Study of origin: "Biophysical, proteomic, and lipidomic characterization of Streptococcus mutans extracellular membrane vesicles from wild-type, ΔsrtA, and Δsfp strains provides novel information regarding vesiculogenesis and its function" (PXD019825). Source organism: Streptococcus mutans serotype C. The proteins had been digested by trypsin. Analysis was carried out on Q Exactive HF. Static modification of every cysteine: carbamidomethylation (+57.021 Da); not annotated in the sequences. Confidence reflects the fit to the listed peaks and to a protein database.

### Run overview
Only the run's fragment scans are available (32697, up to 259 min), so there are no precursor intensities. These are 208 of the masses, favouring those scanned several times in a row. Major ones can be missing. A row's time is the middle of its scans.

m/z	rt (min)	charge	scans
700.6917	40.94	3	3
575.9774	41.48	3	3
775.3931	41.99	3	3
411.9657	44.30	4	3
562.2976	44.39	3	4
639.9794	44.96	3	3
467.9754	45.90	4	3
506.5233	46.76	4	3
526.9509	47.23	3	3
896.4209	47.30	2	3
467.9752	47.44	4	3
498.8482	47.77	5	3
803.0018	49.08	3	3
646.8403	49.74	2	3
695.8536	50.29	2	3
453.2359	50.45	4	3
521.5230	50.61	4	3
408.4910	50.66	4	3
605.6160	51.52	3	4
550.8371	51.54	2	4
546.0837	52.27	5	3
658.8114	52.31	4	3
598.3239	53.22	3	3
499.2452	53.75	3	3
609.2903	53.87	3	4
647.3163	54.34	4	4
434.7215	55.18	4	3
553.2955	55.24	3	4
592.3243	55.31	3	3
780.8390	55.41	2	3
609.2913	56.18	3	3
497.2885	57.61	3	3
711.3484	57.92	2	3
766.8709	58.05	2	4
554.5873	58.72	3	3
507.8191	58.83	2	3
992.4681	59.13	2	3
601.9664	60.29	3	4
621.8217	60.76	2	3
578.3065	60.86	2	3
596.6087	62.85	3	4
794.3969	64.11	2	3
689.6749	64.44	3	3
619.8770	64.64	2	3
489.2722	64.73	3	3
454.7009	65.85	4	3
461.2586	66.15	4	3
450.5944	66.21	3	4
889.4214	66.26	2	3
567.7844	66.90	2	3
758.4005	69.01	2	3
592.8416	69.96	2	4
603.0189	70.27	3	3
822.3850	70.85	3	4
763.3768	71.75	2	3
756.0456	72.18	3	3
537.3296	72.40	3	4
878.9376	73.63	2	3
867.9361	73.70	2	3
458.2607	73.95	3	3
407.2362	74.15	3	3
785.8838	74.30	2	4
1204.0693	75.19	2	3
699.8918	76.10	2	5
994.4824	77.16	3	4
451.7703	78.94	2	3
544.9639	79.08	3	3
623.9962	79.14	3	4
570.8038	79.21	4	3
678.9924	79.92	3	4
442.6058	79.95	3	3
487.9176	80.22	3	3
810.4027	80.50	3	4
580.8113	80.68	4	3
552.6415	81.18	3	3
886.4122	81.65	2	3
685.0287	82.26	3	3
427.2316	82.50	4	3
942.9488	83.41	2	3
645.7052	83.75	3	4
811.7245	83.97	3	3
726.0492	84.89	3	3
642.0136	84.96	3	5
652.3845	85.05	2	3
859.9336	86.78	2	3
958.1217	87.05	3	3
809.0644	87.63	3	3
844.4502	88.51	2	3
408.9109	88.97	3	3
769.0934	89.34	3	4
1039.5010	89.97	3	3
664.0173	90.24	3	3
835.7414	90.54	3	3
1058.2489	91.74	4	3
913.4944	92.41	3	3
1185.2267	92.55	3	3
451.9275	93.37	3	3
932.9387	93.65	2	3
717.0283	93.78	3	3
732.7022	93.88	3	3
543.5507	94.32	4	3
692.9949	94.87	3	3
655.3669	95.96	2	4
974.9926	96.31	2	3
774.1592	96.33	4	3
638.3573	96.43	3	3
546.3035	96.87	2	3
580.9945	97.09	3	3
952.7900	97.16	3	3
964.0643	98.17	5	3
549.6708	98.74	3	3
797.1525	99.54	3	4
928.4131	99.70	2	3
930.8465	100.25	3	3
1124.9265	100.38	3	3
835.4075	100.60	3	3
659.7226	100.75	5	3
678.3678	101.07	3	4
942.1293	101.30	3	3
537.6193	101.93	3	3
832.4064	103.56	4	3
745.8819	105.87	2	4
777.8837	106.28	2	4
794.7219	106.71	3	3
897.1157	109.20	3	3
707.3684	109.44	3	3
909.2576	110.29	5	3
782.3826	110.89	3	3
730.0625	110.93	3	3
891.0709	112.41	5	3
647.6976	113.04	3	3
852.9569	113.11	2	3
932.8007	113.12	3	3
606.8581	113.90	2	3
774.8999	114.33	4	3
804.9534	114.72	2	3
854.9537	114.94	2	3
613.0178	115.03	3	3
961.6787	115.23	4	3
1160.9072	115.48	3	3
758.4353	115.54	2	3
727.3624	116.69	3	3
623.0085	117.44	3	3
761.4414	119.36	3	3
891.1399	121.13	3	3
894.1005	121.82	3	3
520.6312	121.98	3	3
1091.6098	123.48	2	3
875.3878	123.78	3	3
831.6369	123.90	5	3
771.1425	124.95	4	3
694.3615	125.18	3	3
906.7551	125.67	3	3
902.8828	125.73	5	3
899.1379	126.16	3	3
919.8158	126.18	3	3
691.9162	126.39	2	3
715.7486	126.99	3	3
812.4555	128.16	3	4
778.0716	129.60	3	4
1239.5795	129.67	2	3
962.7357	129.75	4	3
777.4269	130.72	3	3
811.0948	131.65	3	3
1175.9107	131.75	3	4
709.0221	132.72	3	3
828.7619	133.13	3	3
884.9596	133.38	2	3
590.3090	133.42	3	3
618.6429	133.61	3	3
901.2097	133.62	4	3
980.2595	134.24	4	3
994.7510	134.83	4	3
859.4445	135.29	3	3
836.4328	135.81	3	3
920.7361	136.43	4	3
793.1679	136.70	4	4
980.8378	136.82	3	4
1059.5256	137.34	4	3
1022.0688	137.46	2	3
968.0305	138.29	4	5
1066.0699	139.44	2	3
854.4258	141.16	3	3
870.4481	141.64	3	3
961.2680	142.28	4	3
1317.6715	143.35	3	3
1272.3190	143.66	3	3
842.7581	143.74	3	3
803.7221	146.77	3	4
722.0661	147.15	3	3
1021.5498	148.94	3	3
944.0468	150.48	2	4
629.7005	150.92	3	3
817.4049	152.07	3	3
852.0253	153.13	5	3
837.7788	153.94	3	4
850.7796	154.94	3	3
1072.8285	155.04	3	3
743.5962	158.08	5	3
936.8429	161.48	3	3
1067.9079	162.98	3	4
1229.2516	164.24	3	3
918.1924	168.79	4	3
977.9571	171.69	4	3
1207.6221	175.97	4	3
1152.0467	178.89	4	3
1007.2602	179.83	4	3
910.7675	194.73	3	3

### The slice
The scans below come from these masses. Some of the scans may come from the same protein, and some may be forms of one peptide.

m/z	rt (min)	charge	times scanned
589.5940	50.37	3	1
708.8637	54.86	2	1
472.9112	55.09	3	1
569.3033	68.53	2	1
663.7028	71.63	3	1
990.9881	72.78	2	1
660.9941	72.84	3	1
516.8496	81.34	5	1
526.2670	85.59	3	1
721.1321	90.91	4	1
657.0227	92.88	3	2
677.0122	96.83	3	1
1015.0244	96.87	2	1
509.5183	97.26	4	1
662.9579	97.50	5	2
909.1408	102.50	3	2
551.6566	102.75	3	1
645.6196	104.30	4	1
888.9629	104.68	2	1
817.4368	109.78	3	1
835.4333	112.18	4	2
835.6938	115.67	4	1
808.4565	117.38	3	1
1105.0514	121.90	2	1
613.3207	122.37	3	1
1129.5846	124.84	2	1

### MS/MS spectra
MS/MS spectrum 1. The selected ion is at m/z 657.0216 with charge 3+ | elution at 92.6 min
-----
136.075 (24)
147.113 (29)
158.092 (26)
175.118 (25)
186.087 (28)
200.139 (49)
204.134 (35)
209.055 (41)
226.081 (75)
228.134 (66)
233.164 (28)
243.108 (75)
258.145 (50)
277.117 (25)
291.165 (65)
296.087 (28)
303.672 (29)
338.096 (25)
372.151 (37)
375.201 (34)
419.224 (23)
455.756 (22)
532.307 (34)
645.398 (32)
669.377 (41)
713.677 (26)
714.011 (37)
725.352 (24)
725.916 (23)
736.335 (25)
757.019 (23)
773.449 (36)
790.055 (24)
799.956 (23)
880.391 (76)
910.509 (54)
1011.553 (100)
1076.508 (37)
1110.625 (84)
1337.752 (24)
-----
Possible sequences:
- NQEFINIVTHQLLQSGK - 99%
Labelled peaks: 147.11 -> y1, 200.14 -> int IN-CO, 204.13 -> y2, 226.08 -> b2-NH3, 228.13 -> int IN, 243.11 -> b2, 258.15 -> y5-NH3²⁺, 277.12 -> int EF, 291.17 -> y3, 372.15 -> b3, 375.20 -> int FIN, 419.22 -> y4, 455.76 -> y8²⁺, 532.31 -> y5, 645.40 -> y6, 669.38 -> y12²⁺, 725.92 -> y13²⁺, 773.45 -> y7, 910.51 -> y8, 1011.55 -> y9, 1110.63 -> y10, 1337.75 -> y12

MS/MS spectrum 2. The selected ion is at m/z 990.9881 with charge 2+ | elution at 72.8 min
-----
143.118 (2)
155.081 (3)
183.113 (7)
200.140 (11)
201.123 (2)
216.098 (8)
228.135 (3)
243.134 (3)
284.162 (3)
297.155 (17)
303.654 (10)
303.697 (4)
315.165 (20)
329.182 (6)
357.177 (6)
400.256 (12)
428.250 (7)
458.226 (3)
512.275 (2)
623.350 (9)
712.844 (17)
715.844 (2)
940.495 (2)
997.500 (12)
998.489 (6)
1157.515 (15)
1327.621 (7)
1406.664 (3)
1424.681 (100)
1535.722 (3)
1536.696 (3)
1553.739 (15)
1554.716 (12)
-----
Possible sequences:
- VTNIEPGLCGSTEFSTIR - 90%
Labelled peaks: 155.08 -> int PG, 183.11 -> b2-H2O, 200.14 -> int NI-CO, 201.12 -> b2, 216.10 -> int TN, 228.14 -> int NI, 243.13 -> int IE, 297.16 -> b3-H2O, 315.17 -> b3, 329.18 -> int TNI, 357.18 -> int NIE, 400.26 -> a4, 428.25 -> b4, 458.23 -> int TNIE, 623.35 -> y5, 712.84 -> y13²⁺, 997.50 -> y9, 1157.52 -> y10, 1327.62 -> y12, 1406.66 -> y13-H2O, 1424.68 -> y13, 1535.72 -> y14-H2O, 1536.70 -> y14-NH3, 1553.74 -> y14

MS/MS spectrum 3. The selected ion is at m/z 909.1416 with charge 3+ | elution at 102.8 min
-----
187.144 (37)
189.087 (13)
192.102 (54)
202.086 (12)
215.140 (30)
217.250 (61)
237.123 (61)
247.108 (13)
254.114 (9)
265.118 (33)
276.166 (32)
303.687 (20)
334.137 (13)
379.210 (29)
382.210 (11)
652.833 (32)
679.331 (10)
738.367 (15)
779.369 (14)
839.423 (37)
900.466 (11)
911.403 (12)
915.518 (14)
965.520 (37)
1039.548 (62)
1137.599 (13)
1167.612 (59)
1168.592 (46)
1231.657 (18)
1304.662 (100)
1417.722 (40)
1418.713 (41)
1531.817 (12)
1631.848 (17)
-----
Possible sequences:
- YTSTTEILNATLIHQSITGLYETR - 90%
Labelled peaks: 187.14 -> int TL-CO, 189.09 -> int TS, 215.14 -> int TL, 237.12 -> a2, 247.11 -> b2-H2O, 265.12 -> b2, 276.17 -> y2, 334.14 -> b3-H2O, 379.21 -> int IHQ, 652.83 -> y11²⁺, 738.37 -> y6, 839.42 -> y7, 900.47 -> y16-NH3²⁺, 965.52 -> y17²⁺, 1039.55 -> y9, 1167.61 -> y10, 1304.66 -> y11, 1417.72 -> y12, 1418.71 -> y12 M+1, 1631.85 -> y14

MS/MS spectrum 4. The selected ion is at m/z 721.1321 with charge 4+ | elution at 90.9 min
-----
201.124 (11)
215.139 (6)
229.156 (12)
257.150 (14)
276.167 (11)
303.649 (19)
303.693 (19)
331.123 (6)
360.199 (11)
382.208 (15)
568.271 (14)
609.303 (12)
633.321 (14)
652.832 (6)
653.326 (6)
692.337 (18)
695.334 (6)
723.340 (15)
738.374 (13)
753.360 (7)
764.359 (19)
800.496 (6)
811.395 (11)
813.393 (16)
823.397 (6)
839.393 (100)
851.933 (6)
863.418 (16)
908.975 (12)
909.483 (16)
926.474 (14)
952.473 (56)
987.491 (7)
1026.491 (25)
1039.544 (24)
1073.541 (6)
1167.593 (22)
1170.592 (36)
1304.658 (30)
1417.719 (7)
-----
Relative to scan 3, this peptide measures about 156.10 Da heavier. Shared peaks include that scan's y2, y6, y9, y10, y11, y11²⁺ and y12.
Possible sequences:
- RYTSTTEILNATLIHQSITGLYETR - 90%
Labelled peaks: 201.12 -> int SI, 215.14 -> int TL, 276.17 -> y2, 568.27 -> y4, 609.30 -> b5, 652.83 -> y11²⁺, 692.34 -> b6-H2O, 738.37 -> y6, 811.40 -> a7, 839.39 -> b7, 908.98 -> y16²⁺, 909.48 -> y16²⁺ M+1, 952.47 -> b8, 1039.54 -> y9, 1167.59 -> y10, 1304.66 -> y11, 1417.72 -> y12

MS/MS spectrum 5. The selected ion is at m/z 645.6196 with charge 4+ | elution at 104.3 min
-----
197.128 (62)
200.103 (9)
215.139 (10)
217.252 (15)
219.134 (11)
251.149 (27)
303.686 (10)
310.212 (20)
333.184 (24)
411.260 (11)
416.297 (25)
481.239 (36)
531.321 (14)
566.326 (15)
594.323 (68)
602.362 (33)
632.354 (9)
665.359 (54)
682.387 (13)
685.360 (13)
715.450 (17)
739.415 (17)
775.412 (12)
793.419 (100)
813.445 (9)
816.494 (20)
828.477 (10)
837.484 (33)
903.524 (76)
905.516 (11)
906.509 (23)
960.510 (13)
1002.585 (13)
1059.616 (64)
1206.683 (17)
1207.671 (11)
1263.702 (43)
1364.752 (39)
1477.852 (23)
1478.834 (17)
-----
Possible sequences:
- HLTEIAQIPVLTGFGVSTLADIKR - 99%
Labelled peaks: 197.13 -> int PV, 200.10 -> int AQ, 215.14 -> int LT, 251.15 -> b2, 310.21 -> int IPV, 333.18 -> b6²⁺, 411.26 -> int PVLT, 416.30 -> y3, 481.24 -> b4, 531.32 -> y4, 566.33 -> a5, 594.32 -> b5, 602.36 -> y5, 632.35 -> y12²⁺, 665.36 -> b6, 715.45 -> y6, 739.42 -> y14²⁺, 775.41 -> b7-H2O, 793.42 -> b7, 816.49 -> y7, 828.48 -> y16-H2O²⁺, 837.48 -> y16²⁺, 903.52 -> y8, 906.51 -> b8, 1002.59 -> y9, 1059.62 -> y10, 1206.68 -> y11, 1263.70 -> y12, 1364.75 -> y13

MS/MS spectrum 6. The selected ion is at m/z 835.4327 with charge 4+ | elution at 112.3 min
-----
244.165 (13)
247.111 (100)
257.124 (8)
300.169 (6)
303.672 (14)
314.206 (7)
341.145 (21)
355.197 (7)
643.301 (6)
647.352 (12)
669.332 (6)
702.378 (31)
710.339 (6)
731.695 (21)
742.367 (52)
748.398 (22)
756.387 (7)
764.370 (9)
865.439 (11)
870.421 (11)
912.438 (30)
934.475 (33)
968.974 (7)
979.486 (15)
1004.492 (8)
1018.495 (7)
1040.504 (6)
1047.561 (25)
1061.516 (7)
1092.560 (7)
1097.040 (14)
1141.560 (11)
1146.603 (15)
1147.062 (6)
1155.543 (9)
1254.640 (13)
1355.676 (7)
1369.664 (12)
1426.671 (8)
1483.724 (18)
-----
Possible sequences:
- RAEQLYEGAHSIQPQDIANAVLWTFQQPK - 90%
Labelled peaks: 244.17 -> y2, 257.12 -> int QQ, 300.17 -> int LW, 341.15 -> int PQD, 355.20 -> y3-NH3, 647.35 -> y5, 669.33 -> b12-H2O²⁺, 731.70 -> b20³⁺, 742.37 -> b13²⁺, 748.40 -> y6, 912.44 -> b16²⁺, 934.48 -> y7, 968.97 -> b17²⁺, 1004.49 -> b18²⁺, 1018.50 -> b9, 1047.56 -> y8, 1061.52 -> b19²⁺, 1092.56 -> y19²⁺, 1097.04 -> b20²⁺, 1155.54 -> b10, 1355.68 -> b12, 1483.72 -> b13

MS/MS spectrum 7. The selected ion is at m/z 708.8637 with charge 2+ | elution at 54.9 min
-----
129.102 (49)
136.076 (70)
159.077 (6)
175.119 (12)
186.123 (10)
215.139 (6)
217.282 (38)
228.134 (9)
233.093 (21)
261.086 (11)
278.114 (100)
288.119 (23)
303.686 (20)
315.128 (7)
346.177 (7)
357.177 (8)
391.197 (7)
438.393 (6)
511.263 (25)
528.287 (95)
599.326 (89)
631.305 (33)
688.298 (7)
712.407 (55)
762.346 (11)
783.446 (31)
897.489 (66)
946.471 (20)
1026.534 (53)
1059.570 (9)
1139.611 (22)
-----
Possible sequences:
- YNIENALAPQQR - 99%
Labelled peaks: 136.08 -> Imm-Y, 175.12 -> y1, 228.13 -> int NI, 261.09 -> b2-NH3, 278.11 -> b2, 315.13 -> int ENA, 357.18 -> int NIE, 391.20 -> b3, 511.26 -> y4-NH3, 528.29 -> y4, 599.33 -> y5, 688.30 -> b6-NH3, 712.41 -> y6, 783.45 -> y7, 897.49 -> y8, 1026.53 -> y9, 1139.61 -> y10

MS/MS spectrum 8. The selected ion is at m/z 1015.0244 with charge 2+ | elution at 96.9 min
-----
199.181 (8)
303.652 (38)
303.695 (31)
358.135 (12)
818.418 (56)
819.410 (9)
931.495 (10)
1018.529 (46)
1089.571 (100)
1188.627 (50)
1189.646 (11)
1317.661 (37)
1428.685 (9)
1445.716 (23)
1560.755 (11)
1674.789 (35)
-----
Possible sequences:
- LLQNDQEVASISQEWLR - 99%
Labelled peaks: 199.18 -> a2, 358.14 -> int QND, 818.42 -> y6, 931.50 -> y7, 1018.53 -> y8, 1089.57 -> y9, 1188.63 -> y10, 1317.66 -> y11, 1428.69 -> y12-NH3, 1445.72 -> y12, 1560.76 -> y13, 1674.79 -> y14

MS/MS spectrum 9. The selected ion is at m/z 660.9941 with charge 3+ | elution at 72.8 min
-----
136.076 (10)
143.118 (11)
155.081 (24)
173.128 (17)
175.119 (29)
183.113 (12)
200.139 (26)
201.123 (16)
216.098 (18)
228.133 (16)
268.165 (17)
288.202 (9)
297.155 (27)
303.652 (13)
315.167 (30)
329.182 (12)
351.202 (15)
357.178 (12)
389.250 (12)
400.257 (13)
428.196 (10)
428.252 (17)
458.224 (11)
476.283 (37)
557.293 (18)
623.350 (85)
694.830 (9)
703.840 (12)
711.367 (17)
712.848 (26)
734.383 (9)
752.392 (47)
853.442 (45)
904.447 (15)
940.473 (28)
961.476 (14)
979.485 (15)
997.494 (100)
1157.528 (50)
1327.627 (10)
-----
Same neutral mass as scan 2, in a different charge state and at about the same time. Shared peaks include that scan's b2, b3, b4, y5, y9, y10, y12 and y13²⁺.
Possible sequences:
- VTNIEPGLCGSTEFSTIR - 99%
Labelled peaks: 155.08 -> int PG, 173.13 -> a2, 175.12 -> y1, 183.11 -> b2-H2O, 200.14 -> int NI-CO, 201.12 -> b2, 216.10 -> int TN, 228.13 -> int NI, 268.17 -> int PGL, 288.20 -> y2, 297.16 -> b3-H2O, 315.17 -> b3, 329.18 -> int TNI, 357.18 -> int NIE, 389.25 -> y3, 400.26 -> a4, 428.20 -> int PGLC, 428.25 -> b4, 458.22 -> int TNIE, 476.28 -> y4, 557.29 -> b5, 623.35 -> y5, 703.84 -> y13-H2O²⁺, 711.37 -> b7, 712.85 -> y13²⁺, 734.38 -> y6-H2O, 752.39 -> y6, 853.44 -> y7, 940.47 -> y8, 979.49 -> y9-H2O, 997.49 -> y9, 1157.53 -> y10, 1327.63 -> y12

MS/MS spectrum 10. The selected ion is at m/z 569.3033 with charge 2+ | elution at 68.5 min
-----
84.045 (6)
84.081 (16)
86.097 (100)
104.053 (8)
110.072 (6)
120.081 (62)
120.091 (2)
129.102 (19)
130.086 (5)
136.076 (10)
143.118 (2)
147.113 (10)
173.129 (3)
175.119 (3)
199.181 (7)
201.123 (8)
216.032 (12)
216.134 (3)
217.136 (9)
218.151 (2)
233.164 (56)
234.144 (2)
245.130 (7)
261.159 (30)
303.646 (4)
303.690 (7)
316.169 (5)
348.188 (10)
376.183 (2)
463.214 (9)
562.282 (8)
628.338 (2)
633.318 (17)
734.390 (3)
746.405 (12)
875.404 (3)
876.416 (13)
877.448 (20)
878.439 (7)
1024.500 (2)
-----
Possible sequences:
- LFMLAVDNSK - 99%
Labelled peaks: 84.08 -> Imm-K-NH3, 86.10 -> Imm-L/I, 104.05 -> Imm-M, 120.08 -> Imm-F, 129.10 -> y1-H2O, 130.09 -> y1-NH3, 147.11 -> y1, 216.13 -> y2-H2O, 217.14 -> int ML-CO, 233.16 -> a2, 234.14 -> y2, 245.13 -> int ML, 261.16 -> b2, 316.17 -> int MLA, 348.19 -> y3, 463.21 -> y4, 562.28 -> y5, 633.32 -> y6, 746.41 -> y7, 877.45 -> y8, 1024.50 -> y9

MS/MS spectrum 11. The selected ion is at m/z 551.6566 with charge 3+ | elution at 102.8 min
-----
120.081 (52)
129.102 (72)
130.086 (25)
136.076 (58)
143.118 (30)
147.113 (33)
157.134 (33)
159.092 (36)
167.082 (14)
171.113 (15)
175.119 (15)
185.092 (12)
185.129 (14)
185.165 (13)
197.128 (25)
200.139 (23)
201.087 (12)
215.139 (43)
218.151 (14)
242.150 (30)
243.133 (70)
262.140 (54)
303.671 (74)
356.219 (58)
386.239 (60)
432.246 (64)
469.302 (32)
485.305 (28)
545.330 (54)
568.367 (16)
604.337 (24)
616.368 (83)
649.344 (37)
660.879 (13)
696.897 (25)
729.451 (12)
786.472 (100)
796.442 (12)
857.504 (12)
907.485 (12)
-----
Possible sequences:
- IELLVNNAGLALGLDK - 99%
Labelled peaks: 129.10 -> y1-H2O, 130.09 -> y1-NH3, 143.12 -> int GL-CO, 147.11 -> y1, 157.13 -> int LA-CO, 171.11 -> int GL, 185.13 -> int LA, 215.14 -> a2, 242.15 -> int AGL, 243.13 -> b2, 262.14 -> y2, 356.22 -> b3, 432.25 -> y4, 469.30 -> b4, 545.33 -> y5, 568.37 -> b5, 616.37 -> y6, 729.45 -> y7, 786.47 -> y8, 857.50 -> y9, 907.49 -> b9-NH3

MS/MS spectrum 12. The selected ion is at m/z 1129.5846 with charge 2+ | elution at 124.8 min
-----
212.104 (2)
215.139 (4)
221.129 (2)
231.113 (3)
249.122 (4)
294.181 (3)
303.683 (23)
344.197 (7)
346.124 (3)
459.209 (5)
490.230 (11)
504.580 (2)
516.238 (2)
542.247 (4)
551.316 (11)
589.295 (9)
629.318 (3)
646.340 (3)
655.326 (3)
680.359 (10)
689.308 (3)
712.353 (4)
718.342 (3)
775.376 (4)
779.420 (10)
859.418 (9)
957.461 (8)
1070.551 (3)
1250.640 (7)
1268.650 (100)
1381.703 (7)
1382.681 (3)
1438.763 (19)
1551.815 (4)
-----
Possible sequences:
- FTITDELGIPTYQVEGSIFK - 90%
Labelled peaks: 215.14 -> int TI, 221.13 -> a2, 231.11 -> b2-H2O, 249.12 -> b2, 294.18 -> y2, 344.20 -> b3-H2O, 346.12 -> int TDE, 459.21 -> int ITDE, 490.23 -> int PTYQ, 551.32 -> y5, 589.30 -> int PTYQV, 680.36 -> y6, 689.31 -> b6-H2O, 718.34 -> int PTYQVE, 779.42 -> y7, 859.42 -> b8-H2O, 1070.55 -> y9, 1250.64 -> y11-H2O, 1268.65 -> y11, 1438.76 -> y13, 1551.82 -> y14

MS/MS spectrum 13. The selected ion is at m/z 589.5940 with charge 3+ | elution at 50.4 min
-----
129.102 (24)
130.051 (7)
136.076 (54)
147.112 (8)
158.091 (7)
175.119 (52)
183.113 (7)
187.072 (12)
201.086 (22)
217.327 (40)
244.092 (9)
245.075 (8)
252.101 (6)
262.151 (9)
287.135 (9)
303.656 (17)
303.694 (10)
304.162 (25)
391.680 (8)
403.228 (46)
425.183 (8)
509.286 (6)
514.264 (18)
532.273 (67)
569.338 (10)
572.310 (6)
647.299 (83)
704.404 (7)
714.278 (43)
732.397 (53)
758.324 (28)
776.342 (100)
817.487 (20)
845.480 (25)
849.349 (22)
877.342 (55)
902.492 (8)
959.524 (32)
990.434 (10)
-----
Possible sequences:
- FNEHADYLEDEVER picked at isotope +1 - 99%
Labelled peaks: 136.08 -> Imm-Y, 158.09 -> y1-NH3, 175.12 -> y1, 187.07 -> int AD, 244.09 -> int NE, 245.08 -> int ED, 287.14 -> y2-NH3, 304.16 -> y2, 403.23 -> y3, 514.26 -> y4-H2O, 532.27 -> y4, 647.30 -> y5, 714.28 -> b6, 758.32 -> y6-H2O, 776.34 -> y6, 849.35 -> a7, 877.34 -> b7, 990.43 -> b8

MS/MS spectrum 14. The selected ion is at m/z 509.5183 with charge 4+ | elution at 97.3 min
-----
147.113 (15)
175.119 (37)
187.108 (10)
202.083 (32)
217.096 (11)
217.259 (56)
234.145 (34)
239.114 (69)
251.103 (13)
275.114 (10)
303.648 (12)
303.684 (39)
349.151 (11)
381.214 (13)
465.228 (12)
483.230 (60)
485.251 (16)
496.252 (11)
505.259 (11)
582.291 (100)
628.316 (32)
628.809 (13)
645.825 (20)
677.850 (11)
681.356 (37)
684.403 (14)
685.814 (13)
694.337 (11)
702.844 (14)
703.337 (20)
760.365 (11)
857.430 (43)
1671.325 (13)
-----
Possible sequences:
- HKDEFKELLDVVSNFSK - 90%
Labelled peaks: 147.11 -> y1, 234.15 -> y2, 349.15 -> int SNF, 381.21 -> y3, 496.25 -> y9-NH3²⁺, 505.26 -> parent-NH3⁴⁺, 582.29 -> y5, 628.32 -> b10²⁺, 677.85 -> b11²⁺, 681.36 -> y6

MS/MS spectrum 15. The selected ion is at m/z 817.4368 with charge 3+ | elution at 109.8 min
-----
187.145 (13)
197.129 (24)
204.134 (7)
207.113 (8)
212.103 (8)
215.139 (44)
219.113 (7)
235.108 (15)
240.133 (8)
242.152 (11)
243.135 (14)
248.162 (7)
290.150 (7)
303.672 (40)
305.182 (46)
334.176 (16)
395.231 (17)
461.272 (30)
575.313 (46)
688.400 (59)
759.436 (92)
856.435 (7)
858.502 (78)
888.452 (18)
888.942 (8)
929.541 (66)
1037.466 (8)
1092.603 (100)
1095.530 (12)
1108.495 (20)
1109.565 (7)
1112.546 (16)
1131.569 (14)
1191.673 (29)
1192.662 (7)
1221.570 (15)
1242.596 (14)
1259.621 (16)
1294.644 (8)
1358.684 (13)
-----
Possible sequences:
- QKELIEDAQGFVYAVAINGVTGK - 99%
Labelled peaks: 204.13 -> y2, 207.11 -> int YA-CO, 215.14 -> int EL-CO, 235.11 -> int YA, 240.13 -> b2-NH3, 242.15 -> int AVA, 243.14 -> int EL, 305.18 -> y3, 334.18 -> int VYA, 461.27 -> y5, 575.31 -> y6, 688.40 -> y7, 759.44 -> y8, 856.44 -> b7, 858.50 -> y9, 929.54 -> y10, 1092.60 -> y11, 1095.53 -> b10-NH3, 1112.55 -> b10, 1191.67 -> y12, 1242.60 -> b11-NH3, 1259.62 -> b11, 1358.68 -> b12

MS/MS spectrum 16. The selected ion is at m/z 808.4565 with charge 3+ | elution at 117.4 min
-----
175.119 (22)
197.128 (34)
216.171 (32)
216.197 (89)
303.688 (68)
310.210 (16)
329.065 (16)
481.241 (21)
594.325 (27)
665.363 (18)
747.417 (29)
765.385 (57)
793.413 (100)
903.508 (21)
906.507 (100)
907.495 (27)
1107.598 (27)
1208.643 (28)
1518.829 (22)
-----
Against scan 5, this peptide measures about 156.10 Da lighter. Shared peaks include that scan's b4, b5, b6, b7 and b8. Shifted by that mass: that scan's y8 to 747.42 (y7 here), y10 to 903.51 (y9 here), y12 to 1107.60 (y11 here), y13 to 1208.64 (y12 here).
Possible sequences:
- HLTEIAQIPVLTGFGVSTLADIK - 90%
Labelled peaks: 197.13 -> int PV, 310.21 -> int IPV, 481.24 -> b4, 594.33 -> b5, 665.36 -> b6, 747.42 -> y7, 793.41 -> b7, 903.51 -> y9, 906.51 -> b8, 1107.60 -> y11, 1208.64 -> y12

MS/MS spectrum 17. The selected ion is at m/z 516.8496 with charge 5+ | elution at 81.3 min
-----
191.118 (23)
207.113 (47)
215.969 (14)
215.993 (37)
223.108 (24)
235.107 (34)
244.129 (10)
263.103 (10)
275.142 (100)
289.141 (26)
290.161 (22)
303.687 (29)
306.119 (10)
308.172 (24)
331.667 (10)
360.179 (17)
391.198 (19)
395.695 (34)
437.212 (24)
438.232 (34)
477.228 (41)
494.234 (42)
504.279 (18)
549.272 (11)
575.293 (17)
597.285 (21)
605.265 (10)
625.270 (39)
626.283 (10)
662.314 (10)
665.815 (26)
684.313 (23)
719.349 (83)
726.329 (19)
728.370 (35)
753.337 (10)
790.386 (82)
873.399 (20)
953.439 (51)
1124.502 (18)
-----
Possible sequences:
- GLHEGMQEEIKDFIYAGSHYQK - 99%
Labelled peaks: 207.11 -> int YA-CO, 235.11 -> int YA, 244.13 -> int KD, 263.10 -> int DF, 290.16 -> b3-H2O, 308.17 -> b3, 331.67 -> y5²⁺, 360.18 -> y6²⁺, 391.20 -> int KDF, 395.70 -> y7²⁺, 437.21 -> b4, 438.23 -> y3, 477.23 -> y8²⁺, 494.23 -> b5, 504.28 -> int IKDF, 575.29 -> y4, 625.27 -> b6, 662.31 -> y5, 684.31 -> b12²⁺, 719.35 -> y6, 753.34 -> b7, 790.39 -> y7, 953.44 -> y8, 1124.50 -> b10

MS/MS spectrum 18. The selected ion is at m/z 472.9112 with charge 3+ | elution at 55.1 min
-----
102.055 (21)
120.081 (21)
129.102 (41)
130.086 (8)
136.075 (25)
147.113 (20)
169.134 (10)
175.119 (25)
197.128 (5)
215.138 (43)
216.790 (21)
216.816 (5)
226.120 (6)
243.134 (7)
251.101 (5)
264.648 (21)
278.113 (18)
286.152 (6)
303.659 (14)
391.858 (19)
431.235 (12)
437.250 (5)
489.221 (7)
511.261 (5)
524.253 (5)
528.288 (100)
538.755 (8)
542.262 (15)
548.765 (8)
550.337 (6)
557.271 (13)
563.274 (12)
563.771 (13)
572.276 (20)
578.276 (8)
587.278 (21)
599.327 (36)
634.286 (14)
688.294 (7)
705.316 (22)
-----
Same neutral mass as scan 7, at another charge and at about the same time. Shared peaks include scan 7's b2, y1, y4 and y5.
Possible sequences:
- YNIENALAPQQR - 99%
Labelled peaks: 102.06 -> Imm-E, 136.08 -> Imm-Y, 175.12 -> y1, 215.14 -> int IE-CO, 226.12 -> int PQ, 243.13 -> int IE, 264.65 -> y4²⁺, 278.11 -> b2, 286.15 -> y2-NH3, 431.24 -> y3, 511.26 -> y4-NH3, 528.29 -> y4, 599.33 -> y5, 634.29 -> b5, 688.29 -> b6-NH3, 705.32 -> b6

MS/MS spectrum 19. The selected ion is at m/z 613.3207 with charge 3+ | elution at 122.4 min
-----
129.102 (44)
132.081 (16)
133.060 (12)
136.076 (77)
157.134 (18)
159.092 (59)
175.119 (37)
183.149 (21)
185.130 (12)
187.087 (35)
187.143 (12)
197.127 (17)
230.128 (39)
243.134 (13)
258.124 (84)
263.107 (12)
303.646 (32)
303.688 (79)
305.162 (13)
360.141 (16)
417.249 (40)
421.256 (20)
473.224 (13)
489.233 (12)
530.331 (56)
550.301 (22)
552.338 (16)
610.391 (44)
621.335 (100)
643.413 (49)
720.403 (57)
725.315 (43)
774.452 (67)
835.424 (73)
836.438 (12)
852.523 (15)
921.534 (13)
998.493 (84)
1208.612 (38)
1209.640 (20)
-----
Possible sequences:
- AWIASTPIYDVAEVFR - 99%
Labelled peaks: 136.08 -> Imm-Y, 157.13 -> int IA-CO, 159.09 -> Imm-W, 175.12 -> y1, 185.13 -> int IA, 230.13 -> a2, 258.12 -> b2, 305.16 -> y2-NH3, 421.26 -> y3, 489.23 -> int PIYD, 550.30 -> y4, 621.34 -> y5, 720.40 -> y6, 835.42 -> y7, 998.49 -> y8

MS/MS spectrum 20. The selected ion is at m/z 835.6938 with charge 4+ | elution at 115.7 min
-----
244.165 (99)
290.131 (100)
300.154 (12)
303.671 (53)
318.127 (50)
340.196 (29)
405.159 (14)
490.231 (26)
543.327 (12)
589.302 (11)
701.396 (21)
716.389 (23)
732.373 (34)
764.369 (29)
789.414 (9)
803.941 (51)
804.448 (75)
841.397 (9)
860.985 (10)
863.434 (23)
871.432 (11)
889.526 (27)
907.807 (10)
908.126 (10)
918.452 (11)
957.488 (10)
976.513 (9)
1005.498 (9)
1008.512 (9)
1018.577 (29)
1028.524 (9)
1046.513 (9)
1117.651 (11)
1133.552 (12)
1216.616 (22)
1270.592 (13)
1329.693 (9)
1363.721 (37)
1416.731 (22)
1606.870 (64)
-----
Possible sequences:
- MWSPGGKFTITDELGIPTYQVEGSIFKIPK - 60%
Labelled peaks: 244.17 -> y2, 290.13 -> a2, 300.15 -> int ELG, 318.13 -> b2, 340.20 -> y9³⁺, 405.16 -> b3, 803.94 -> y14²⁺, 804.45 -> y14²⁺ M+1, 957.49 -> b18-H2O²⁺, 1018.58 -> y9, 1117.65 -> y10, 1606.87 -> y14

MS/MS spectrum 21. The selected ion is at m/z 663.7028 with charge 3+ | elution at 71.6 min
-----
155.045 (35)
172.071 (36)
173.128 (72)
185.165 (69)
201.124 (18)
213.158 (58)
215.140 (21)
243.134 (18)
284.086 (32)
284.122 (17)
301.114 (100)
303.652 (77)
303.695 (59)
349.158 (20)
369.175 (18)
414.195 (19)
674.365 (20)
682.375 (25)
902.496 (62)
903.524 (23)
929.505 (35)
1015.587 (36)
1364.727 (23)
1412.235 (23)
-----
Possible sequences:
- GNEIVLPNHLGTLLYHAK - 90%
Labelled peaks: 155.05 -> b2-NH3, 172.07 -> b2, 201.12 -> y2-NH3, 284.09 -> b3-NH3, 301.11 -> b3, 349.16 -> int PNH, 414.20 -> b4, 682.38 -> y12²⁺, 902.50 -> y8, 1015.59 -> y9

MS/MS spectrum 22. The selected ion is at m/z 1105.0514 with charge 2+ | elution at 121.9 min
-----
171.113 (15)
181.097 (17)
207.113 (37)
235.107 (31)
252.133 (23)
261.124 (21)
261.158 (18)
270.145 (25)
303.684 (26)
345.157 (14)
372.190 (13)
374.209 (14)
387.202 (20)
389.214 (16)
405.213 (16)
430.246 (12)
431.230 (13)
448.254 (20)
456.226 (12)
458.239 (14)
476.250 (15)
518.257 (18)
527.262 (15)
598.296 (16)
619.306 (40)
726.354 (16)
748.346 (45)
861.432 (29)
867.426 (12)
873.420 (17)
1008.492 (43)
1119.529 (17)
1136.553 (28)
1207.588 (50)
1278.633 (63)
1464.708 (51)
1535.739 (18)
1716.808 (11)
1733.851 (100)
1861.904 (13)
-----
Possible sequences:
- SFLGAPTAWAAQFIETEQNK - 99%
Labelled peaks: 171.11 -> int LG, 207.11 -> a2, 235.11 -> b2, 252.13 -> int APT-H2O, 261.16 -> y2, 270.15 -> int APT, 372.19 -> y3-NH3, 387.20 -> b4-H2O, 389.21 -> y3, 405.21 -> b4, 448.25 -> a5, 456.23 -> int PTAW, 458.24 -> b5-H2O, 476.25 -> b5, 518.26 -> y4, 527.26 -> int PTAWA, 598.30 -> int PTAWAA, 619.31 -> y5, 748.35 -> y6, 861.43 -> y7, 867.43 -> y15²⁺, 1008.49 -> y8, 1119.53 -> y9-NH3, 1136.55 -> y9, 1207.59 -> y10, 1278.63 -> y11, 1464.71 -> y12, 1535.74 -> y13, 1716.81 -> y15-NH3, 1733.85 -> y15, 1861.90 -> y17

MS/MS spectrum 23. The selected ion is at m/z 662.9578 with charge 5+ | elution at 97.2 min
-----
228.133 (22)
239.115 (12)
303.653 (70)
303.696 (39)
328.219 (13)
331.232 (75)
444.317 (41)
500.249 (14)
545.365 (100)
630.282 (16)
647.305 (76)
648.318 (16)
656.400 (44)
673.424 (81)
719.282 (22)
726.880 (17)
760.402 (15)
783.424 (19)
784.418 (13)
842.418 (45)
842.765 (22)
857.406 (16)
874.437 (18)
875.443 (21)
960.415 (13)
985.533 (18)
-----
Possible sequences:
- KNQEFINIVTHQLLQSGKSDEDIQTILAK - 90%
Labelled peaks: 228.13 -> int IN, 239.12 -> int TH, 331.23 -> y3, 444.32 -> y4, 500.25 -> b4, 545.37 -> y5, 630.28 -> b5-NH3, 647.31 -> b5, 656.40 -> y6-NH3, 673.42 -> y6, 726.88 -> b12²⁺, 760.40 -> b6, 783.42 -> b13²⁺, 842.42 -> b22³⁺, 857.41 -> b7-NH3, 874.44 -> b7, 985.53 -> y18-NH3²⁺

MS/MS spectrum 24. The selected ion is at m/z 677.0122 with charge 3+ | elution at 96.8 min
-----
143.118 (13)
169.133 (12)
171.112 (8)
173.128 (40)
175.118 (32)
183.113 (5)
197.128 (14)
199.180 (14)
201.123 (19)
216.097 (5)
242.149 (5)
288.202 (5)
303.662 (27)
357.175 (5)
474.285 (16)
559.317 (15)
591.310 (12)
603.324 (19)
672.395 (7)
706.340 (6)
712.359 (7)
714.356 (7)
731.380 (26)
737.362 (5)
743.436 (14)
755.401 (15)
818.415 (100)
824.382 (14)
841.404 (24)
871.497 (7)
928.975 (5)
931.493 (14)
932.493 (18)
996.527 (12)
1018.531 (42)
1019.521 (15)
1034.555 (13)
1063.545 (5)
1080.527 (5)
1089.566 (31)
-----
Same neutral mass as scan 8, at another charge and at about the same time. Recurring here: scan 8's y6, y7, y8 and y9.
Possible sequences:
- LLQNDQEVASISQEWLR - 90%
Labelled peaks: 143.12 -> int VA-CO, 171.11 -> int VA, 173.13 -> int SI-CO, 175.12 -> y1, 183.11 -> int SI-H2O, 199.18 -> a2, 201.12 -> int SI, 216.10 -> int SQ, 242.15 -> int LQ, 288.20 -> y2, 357.18 -> int QEV, 474.29 -> y3, 603.32 -> y4, 712.36 -> b6, 714.36 -> y5-NH3, 731.38 -> y5, 818.42 -> y6, 824.38 -> b7-NH3, 841.40 -> b7, 931.49 -> y7, 1018.53 -> y8, 1080.53 -> b10-H2O, 1089.57 -> y9

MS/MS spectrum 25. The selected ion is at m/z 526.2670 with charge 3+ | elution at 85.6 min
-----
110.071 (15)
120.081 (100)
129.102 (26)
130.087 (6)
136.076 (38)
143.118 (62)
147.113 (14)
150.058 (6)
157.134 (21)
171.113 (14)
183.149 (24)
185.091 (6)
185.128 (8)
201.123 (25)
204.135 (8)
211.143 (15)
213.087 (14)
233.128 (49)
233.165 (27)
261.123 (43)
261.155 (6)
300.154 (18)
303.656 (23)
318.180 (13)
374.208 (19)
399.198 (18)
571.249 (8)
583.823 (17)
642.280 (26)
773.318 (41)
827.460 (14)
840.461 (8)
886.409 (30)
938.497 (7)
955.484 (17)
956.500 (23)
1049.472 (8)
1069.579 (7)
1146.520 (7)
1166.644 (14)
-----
Possible sequences:
- GLFIPYIMAGDHDK - 99%
Labelled peaks: 110.07 -> Imm-H, 120.08 -> Imm-F, 129.10 -> y1-H2O, 130.09 -> y1-NH3, 136.08 -> Imm-Y, 143.12 -> a2, 147.11 -> y1, 171.11 -> b2, 183.15 -> int IP-CO, 211.14 -> int IP, 233.13 -> int PY-CO, 261.12 -> int PY, 318.18 -> b3, 374.21 -> int IPY, 399.20 -> y3, 571.25 -> y5, 642.28 -> y6, 773.32 -> y7, 886.41 -> y8, 1049.47 -> y9, 1146.52 -> y10
Looks chimeric with: LADIPLETLEHLSK/3 at m/z 526.96, with 185.13 -> b2, 300.15 -> b3, 827.46 -> y7, 956.50 -> y8, 1166.64 -> y10

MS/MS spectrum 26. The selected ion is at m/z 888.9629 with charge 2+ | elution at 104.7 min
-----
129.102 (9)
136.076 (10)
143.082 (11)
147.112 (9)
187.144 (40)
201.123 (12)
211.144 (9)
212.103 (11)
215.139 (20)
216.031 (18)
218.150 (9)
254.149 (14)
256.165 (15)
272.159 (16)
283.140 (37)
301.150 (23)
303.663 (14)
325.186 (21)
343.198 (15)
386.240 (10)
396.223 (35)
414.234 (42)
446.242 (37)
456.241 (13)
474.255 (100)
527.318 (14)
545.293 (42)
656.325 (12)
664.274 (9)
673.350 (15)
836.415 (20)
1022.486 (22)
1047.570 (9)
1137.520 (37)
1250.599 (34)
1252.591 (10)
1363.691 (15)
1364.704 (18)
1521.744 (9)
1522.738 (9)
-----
Possible sequences:
- AAISAILDWYQAPTEK - 99%
Labelled peaks: 129.10 -> y1-H2O, 136.08 -> Imm-Y, 143.08 -> b2, 147.11 -> y1, 201.12 -> int IS, 254.15 -> int AIS-H2O, 256.17 -> b3, 272.16 -> int AIS, 325.19 -> b4-H2O, 343.20 -> b4, 386.24 -> a5, 396.22 -> b5-H2O, 414.23 -> b5, 456.24 -> y4-H2O, 474.26 -> y4, 527.32 -> b6, 545.29 -> y5, 656.33 -> y6-NH3, 673.35 -> y6, 836.42 -> y7, 1022.49 -> y8, 1137.52 -> y9, 1250.60 -> y10, 1363.69 -> y11, 1364.70 -> y11 M+1, 1521.74 -> y13, 1522.74 -> y13 M+1

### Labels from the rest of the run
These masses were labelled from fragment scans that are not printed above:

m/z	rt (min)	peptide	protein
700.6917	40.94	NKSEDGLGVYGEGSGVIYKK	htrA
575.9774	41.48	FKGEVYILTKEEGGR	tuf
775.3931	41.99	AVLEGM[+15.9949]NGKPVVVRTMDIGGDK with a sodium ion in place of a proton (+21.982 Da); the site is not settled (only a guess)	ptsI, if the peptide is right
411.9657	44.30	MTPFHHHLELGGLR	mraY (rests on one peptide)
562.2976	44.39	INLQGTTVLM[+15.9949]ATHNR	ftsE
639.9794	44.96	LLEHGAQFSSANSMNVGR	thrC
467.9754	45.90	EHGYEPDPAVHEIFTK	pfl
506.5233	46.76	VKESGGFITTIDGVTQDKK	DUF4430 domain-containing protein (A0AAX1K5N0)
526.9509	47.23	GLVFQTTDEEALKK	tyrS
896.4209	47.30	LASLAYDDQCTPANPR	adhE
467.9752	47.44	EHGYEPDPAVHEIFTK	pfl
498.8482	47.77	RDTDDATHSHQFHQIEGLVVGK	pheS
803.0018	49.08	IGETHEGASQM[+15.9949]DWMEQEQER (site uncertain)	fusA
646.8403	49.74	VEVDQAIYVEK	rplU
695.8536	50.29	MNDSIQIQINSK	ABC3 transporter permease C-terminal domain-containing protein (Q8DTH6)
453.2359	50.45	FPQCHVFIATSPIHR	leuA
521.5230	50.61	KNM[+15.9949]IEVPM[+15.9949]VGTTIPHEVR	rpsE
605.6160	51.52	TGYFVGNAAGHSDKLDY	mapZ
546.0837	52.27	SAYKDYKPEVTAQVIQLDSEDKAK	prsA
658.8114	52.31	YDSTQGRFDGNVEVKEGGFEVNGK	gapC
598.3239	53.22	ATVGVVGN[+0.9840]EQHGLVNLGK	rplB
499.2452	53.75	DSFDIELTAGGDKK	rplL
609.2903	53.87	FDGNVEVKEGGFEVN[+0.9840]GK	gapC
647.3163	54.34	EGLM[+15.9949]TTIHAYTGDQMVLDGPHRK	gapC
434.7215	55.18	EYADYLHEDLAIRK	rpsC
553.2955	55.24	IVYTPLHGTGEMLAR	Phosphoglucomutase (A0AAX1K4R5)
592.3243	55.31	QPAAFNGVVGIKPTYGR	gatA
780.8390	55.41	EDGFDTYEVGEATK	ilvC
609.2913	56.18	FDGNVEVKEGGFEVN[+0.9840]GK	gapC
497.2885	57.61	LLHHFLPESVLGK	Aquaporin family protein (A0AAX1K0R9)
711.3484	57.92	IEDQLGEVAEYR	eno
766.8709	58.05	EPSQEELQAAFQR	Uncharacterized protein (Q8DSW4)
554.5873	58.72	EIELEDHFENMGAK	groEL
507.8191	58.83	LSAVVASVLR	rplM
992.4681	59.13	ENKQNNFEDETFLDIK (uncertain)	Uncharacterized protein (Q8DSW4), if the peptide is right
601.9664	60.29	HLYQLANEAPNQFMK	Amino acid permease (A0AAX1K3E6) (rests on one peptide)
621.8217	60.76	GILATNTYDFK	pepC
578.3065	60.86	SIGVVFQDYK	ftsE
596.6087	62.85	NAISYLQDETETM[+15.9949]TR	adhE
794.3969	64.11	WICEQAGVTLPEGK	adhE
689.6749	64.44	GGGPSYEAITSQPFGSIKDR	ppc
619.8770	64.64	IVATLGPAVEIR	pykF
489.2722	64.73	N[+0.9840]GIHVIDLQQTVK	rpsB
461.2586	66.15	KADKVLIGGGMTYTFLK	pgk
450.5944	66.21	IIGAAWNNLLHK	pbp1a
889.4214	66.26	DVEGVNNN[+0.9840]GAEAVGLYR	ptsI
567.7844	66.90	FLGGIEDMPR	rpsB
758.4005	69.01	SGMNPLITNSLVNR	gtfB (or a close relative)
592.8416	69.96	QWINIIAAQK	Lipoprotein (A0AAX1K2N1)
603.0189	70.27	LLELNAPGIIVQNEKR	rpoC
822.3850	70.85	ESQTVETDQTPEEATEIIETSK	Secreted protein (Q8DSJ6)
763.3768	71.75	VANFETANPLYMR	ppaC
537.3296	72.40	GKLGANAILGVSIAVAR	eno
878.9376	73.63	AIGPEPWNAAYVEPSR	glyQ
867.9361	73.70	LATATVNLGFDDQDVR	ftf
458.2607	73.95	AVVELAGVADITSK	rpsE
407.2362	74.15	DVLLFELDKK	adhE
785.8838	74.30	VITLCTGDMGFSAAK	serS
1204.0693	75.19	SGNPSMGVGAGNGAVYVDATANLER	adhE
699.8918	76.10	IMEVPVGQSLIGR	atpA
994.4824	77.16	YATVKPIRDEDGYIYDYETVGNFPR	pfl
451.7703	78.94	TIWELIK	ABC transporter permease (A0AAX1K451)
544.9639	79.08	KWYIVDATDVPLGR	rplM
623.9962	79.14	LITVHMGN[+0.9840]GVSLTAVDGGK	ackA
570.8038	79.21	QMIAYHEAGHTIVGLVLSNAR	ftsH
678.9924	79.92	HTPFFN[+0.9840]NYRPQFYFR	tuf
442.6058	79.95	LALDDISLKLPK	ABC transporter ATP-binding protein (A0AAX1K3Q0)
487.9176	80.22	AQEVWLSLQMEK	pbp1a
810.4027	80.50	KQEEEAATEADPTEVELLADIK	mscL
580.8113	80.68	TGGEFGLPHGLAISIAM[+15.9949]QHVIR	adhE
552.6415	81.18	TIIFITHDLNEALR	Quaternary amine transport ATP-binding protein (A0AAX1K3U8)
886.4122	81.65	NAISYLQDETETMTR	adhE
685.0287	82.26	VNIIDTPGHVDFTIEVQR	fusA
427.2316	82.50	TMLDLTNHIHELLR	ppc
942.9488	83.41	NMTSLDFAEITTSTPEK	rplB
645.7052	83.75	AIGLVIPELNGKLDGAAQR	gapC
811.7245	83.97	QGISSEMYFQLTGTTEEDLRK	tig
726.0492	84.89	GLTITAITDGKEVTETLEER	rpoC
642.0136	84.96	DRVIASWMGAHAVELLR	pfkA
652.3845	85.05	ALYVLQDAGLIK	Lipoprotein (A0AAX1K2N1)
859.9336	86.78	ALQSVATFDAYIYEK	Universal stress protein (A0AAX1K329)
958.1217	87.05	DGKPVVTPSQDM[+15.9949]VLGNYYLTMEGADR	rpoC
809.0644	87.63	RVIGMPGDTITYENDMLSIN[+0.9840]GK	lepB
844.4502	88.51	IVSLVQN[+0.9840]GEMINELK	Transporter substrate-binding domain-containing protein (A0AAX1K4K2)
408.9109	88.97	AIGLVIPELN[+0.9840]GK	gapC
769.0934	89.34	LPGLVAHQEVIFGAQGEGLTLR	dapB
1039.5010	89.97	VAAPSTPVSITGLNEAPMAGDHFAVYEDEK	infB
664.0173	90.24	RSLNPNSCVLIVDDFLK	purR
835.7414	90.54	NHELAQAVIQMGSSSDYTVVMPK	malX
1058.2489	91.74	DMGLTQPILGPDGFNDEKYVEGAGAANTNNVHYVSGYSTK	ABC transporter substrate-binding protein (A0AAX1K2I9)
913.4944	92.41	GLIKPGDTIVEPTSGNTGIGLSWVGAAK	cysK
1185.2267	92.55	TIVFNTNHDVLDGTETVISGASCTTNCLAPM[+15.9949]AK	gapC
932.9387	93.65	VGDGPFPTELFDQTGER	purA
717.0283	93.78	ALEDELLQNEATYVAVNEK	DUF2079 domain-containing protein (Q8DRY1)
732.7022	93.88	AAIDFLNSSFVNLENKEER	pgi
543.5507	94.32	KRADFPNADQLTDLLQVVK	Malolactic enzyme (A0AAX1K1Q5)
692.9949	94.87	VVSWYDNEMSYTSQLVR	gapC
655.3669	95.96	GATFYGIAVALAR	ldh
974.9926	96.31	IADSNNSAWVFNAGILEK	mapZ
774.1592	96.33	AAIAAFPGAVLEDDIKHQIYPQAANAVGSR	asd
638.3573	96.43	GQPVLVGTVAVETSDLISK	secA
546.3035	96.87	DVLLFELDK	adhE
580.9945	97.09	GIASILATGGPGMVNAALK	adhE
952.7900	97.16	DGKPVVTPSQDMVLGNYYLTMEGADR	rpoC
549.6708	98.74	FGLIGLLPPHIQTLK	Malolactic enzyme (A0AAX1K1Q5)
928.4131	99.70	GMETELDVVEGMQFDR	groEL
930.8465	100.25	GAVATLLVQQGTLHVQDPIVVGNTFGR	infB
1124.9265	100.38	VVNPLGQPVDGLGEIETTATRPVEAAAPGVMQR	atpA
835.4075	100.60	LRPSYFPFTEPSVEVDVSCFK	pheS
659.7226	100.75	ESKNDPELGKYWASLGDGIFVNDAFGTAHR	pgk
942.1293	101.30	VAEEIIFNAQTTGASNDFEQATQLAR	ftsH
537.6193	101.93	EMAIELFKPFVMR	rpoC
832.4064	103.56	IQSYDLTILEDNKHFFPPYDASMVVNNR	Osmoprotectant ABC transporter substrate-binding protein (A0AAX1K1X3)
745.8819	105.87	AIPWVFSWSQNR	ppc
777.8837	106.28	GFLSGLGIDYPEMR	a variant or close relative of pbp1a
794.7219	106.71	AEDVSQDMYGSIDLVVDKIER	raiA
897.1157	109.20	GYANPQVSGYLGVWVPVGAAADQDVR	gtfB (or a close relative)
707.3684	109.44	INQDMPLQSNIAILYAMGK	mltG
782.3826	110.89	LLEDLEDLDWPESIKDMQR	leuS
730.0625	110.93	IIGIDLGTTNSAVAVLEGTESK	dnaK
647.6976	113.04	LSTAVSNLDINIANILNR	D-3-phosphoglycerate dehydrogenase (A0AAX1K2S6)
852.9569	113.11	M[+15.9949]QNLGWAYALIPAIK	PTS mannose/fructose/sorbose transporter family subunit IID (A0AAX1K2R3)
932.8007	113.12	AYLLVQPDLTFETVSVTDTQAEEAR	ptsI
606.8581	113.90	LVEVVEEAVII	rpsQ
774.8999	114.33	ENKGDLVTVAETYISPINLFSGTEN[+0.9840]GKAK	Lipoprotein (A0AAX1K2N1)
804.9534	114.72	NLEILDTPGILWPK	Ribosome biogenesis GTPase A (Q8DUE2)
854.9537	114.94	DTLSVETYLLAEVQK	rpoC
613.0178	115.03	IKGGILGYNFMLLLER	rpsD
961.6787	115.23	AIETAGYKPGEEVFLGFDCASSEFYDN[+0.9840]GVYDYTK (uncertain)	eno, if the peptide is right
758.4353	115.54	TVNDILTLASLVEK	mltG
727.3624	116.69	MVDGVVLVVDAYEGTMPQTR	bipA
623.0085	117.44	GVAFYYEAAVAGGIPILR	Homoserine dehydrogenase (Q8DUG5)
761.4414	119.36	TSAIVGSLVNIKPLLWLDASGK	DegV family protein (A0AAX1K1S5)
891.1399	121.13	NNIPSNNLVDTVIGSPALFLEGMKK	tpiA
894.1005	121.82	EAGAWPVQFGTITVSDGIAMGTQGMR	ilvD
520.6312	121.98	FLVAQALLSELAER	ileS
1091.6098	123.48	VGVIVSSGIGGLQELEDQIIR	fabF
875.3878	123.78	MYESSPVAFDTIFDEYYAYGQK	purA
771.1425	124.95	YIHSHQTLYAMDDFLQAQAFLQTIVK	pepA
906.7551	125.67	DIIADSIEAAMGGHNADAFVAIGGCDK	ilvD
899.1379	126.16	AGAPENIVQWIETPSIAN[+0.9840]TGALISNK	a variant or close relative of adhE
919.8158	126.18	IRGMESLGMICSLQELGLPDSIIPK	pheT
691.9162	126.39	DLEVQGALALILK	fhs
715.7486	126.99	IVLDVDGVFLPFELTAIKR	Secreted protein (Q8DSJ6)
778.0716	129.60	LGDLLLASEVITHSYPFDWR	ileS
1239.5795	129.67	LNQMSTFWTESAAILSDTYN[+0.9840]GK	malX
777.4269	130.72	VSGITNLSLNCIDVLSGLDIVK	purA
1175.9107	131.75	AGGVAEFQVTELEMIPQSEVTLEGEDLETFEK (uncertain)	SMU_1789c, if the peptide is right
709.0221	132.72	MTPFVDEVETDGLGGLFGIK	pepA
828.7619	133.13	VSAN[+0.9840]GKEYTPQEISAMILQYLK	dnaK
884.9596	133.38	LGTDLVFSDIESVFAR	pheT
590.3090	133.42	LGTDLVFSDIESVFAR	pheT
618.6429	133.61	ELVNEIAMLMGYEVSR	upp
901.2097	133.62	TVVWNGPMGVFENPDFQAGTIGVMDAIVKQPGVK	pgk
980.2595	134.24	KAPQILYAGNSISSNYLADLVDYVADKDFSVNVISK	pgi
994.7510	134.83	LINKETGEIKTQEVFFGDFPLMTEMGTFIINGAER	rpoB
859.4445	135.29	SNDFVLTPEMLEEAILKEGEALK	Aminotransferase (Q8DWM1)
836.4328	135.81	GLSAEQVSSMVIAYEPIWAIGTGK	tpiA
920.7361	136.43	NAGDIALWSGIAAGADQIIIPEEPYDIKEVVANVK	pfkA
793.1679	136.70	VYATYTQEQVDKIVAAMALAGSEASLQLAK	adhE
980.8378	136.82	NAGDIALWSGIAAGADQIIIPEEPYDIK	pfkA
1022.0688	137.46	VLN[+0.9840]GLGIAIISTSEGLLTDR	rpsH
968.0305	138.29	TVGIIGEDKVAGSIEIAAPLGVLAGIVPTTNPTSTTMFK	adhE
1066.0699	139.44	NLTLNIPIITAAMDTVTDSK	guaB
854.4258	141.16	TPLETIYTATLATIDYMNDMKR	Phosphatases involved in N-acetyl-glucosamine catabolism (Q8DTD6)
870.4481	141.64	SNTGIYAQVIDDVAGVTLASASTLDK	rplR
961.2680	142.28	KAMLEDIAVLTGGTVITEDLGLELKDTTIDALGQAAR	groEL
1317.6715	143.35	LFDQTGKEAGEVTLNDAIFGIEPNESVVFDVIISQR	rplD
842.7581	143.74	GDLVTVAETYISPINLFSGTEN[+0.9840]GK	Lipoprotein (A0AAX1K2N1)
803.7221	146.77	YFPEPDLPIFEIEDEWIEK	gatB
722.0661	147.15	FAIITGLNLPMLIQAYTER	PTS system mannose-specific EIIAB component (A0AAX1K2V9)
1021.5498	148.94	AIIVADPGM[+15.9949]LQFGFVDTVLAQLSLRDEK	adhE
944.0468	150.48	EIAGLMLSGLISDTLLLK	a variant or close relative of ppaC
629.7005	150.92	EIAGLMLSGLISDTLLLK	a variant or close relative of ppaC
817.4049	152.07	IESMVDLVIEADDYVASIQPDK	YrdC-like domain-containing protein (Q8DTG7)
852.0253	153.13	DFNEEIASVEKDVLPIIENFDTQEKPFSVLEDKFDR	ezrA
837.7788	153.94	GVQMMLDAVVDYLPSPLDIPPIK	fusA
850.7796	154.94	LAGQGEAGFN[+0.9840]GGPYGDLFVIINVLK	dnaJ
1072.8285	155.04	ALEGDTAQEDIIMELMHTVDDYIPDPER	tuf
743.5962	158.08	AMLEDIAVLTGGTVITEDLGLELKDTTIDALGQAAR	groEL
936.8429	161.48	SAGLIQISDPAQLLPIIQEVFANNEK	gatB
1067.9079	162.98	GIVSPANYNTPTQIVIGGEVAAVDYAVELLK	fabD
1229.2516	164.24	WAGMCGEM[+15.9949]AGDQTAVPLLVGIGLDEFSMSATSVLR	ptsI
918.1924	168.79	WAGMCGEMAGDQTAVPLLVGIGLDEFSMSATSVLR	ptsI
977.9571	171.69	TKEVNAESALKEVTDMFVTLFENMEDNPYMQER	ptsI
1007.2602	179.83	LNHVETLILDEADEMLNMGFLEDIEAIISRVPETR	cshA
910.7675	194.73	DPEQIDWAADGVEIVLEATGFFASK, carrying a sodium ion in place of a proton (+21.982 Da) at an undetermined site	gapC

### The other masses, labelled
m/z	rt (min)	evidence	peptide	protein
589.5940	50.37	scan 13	FNEHADYLEDEVER picked at isotope +1	Alpha/beta hydrolase (A0AAX1K5T6)
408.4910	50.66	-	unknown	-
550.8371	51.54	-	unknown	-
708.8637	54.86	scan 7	YNIENALAPQQR	DUF1129 domain-containing protein (A0AAX1K249)
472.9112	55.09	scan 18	YNIENALAPQQR	DUF1129 domain-containing protein (A0AAX1K249)
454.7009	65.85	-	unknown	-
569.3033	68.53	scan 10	LFMLAVDNSK	Alpha/beta hydrolase (A0AAX1K5T6)
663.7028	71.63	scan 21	GNEIVLPNHLGTLLYHAK	cas9
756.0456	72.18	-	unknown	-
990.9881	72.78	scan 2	VTNIEPGLCGSTEFSTIR	Oxidoreductase, short-chain dehydrogenase/reductase (Q8DUA3)
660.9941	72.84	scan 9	VTNIEPGLCGSTEFSTIR	Oxidoreductase, short-chain dehydrogenase/reductase (Q8DUA3)
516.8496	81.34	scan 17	GLHEGMQEEIKDFIYAGSHYQK	trpA
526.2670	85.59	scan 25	GLFIPYIMAGDHDK	trpA
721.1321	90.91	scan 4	RYTSTTEILNATLIHQSITGLYETR	cas9
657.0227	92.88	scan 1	NQEFINIVTHQLLQSGK	DUF1129 domain-containing protein (A0AAX1K249)
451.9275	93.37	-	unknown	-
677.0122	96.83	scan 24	LLQNDQEVASISQEWLR	LURP-one-related family protein (Q8DV58)
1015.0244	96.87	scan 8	LLQNDQEVASISQEWLR	LURP-one-related family protein (Q8DV58)
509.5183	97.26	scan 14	HKDEFKELLDVVSNFSK	cas9
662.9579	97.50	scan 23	KNQEFINIVTHQLLQSGKSDEDIQTILAK	DUF1129 domain-containing protein (A0AAX1K249)
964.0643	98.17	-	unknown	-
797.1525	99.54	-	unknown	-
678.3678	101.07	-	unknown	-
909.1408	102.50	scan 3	YTSTTEILNATLIHQSITGLYETR	cas9
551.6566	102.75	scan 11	IELLVNNAGLALGLDK	Oxidoreductase, short-chain dehydrogenase/reductase (Q8DUA3)
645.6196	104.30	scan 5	HLTEIAQIPVLTGFGVSTLADIKR	trpA
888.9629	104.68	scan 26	AAISAILDWYQAPTEK	Alpha/beta hydrolase (A0AAX1K5T6)
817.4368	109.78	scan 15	QKELIEDAQGFVYAVAINGVTGK	trpA
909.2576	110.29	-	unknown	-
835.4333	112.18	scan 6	RAEQLYEGAHSIQPQDIANAVLWTFQQPK	Oxidoreductase, short-chain dehydrogenase/reductase (Q8DUA3)
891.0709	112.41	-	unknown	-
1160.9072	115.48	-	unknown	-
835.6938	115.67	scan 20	MWSPGGKFTITDELGIPTYQVEGSIFKIPK (uncertain)	LURP-one-related family protein (Q8DV58), if the peptide is right
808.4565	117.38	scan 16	HLTEIAQIPVLTGFGVSTLADIK	trpA
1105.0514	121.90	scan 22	SFLGAPTAWAAQFIETEQNK	DUF1129 domain-containing protein (A0AAX1K249)
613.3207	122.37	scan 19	AWIASTPIYDVAEVFR	Alpha/beta hydrolase (A0AAX1K5T6)
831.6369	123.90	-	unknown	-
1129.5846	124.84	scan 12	FTITDELGIPTYQVEGSIFK	LURP-one-related family protein (Q8DV58)
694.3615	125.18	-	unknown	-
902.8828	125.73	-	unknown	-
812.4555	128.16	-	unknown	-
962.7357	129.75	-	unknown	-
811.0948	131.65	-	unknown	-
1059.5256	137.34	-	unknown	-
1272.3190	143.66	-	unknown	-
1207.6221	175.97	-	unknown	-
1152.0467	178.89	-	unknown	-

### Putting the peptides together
- Scans 1, 7, 18, 22 and 23: 4 peptides of DUF1129 domain-containing protein (IGS65_009185, A0AAX1K249). These scans cover residues 9-37, 54-73 and 208-219 of its 220 residues.
- Scans 2, 6, 9 and 11: 3 peptides of Oxidoreductase, short-chain dehydrogenase/reductase (SMU_1040c, Q8DUA3). These scans cover residues 77-92, 174-191 and 198-226 of its 251 residues.
- Scans 3, 4, 14 and 21: 4 peptides of CRISPR-associated endonuclease Cas9 (cas9, Q8DTE3). These scans cover residues 1205-1222, 1239-1255 and 1312-1336 of its 1345 residues.
- Scans 5, 15, 16, 17 and 25: 5 peptides of Tryptophan synthase alpha chain (trpA, A0AAX1JZM6). These scans cover residues 18-31, 163-185, 199-222 and 239-260 of its 260 residues.
- Scans 8, 12 and 24: 2 peptides of LURP-one-related family protein (SMU_649, Q8DV58). These scans cover residues 17-36 and 108-124 of its 166 residues. Scan 20 may belong here too.
- Scans 10, 13, 19 and 26: 4 peptides of Alpha/beta hydrolase (IGS65_004360, A0AAX1K5T6). These scans cover residues 62-75, 120-129, 211-226 and 251-266 of its 402 residues.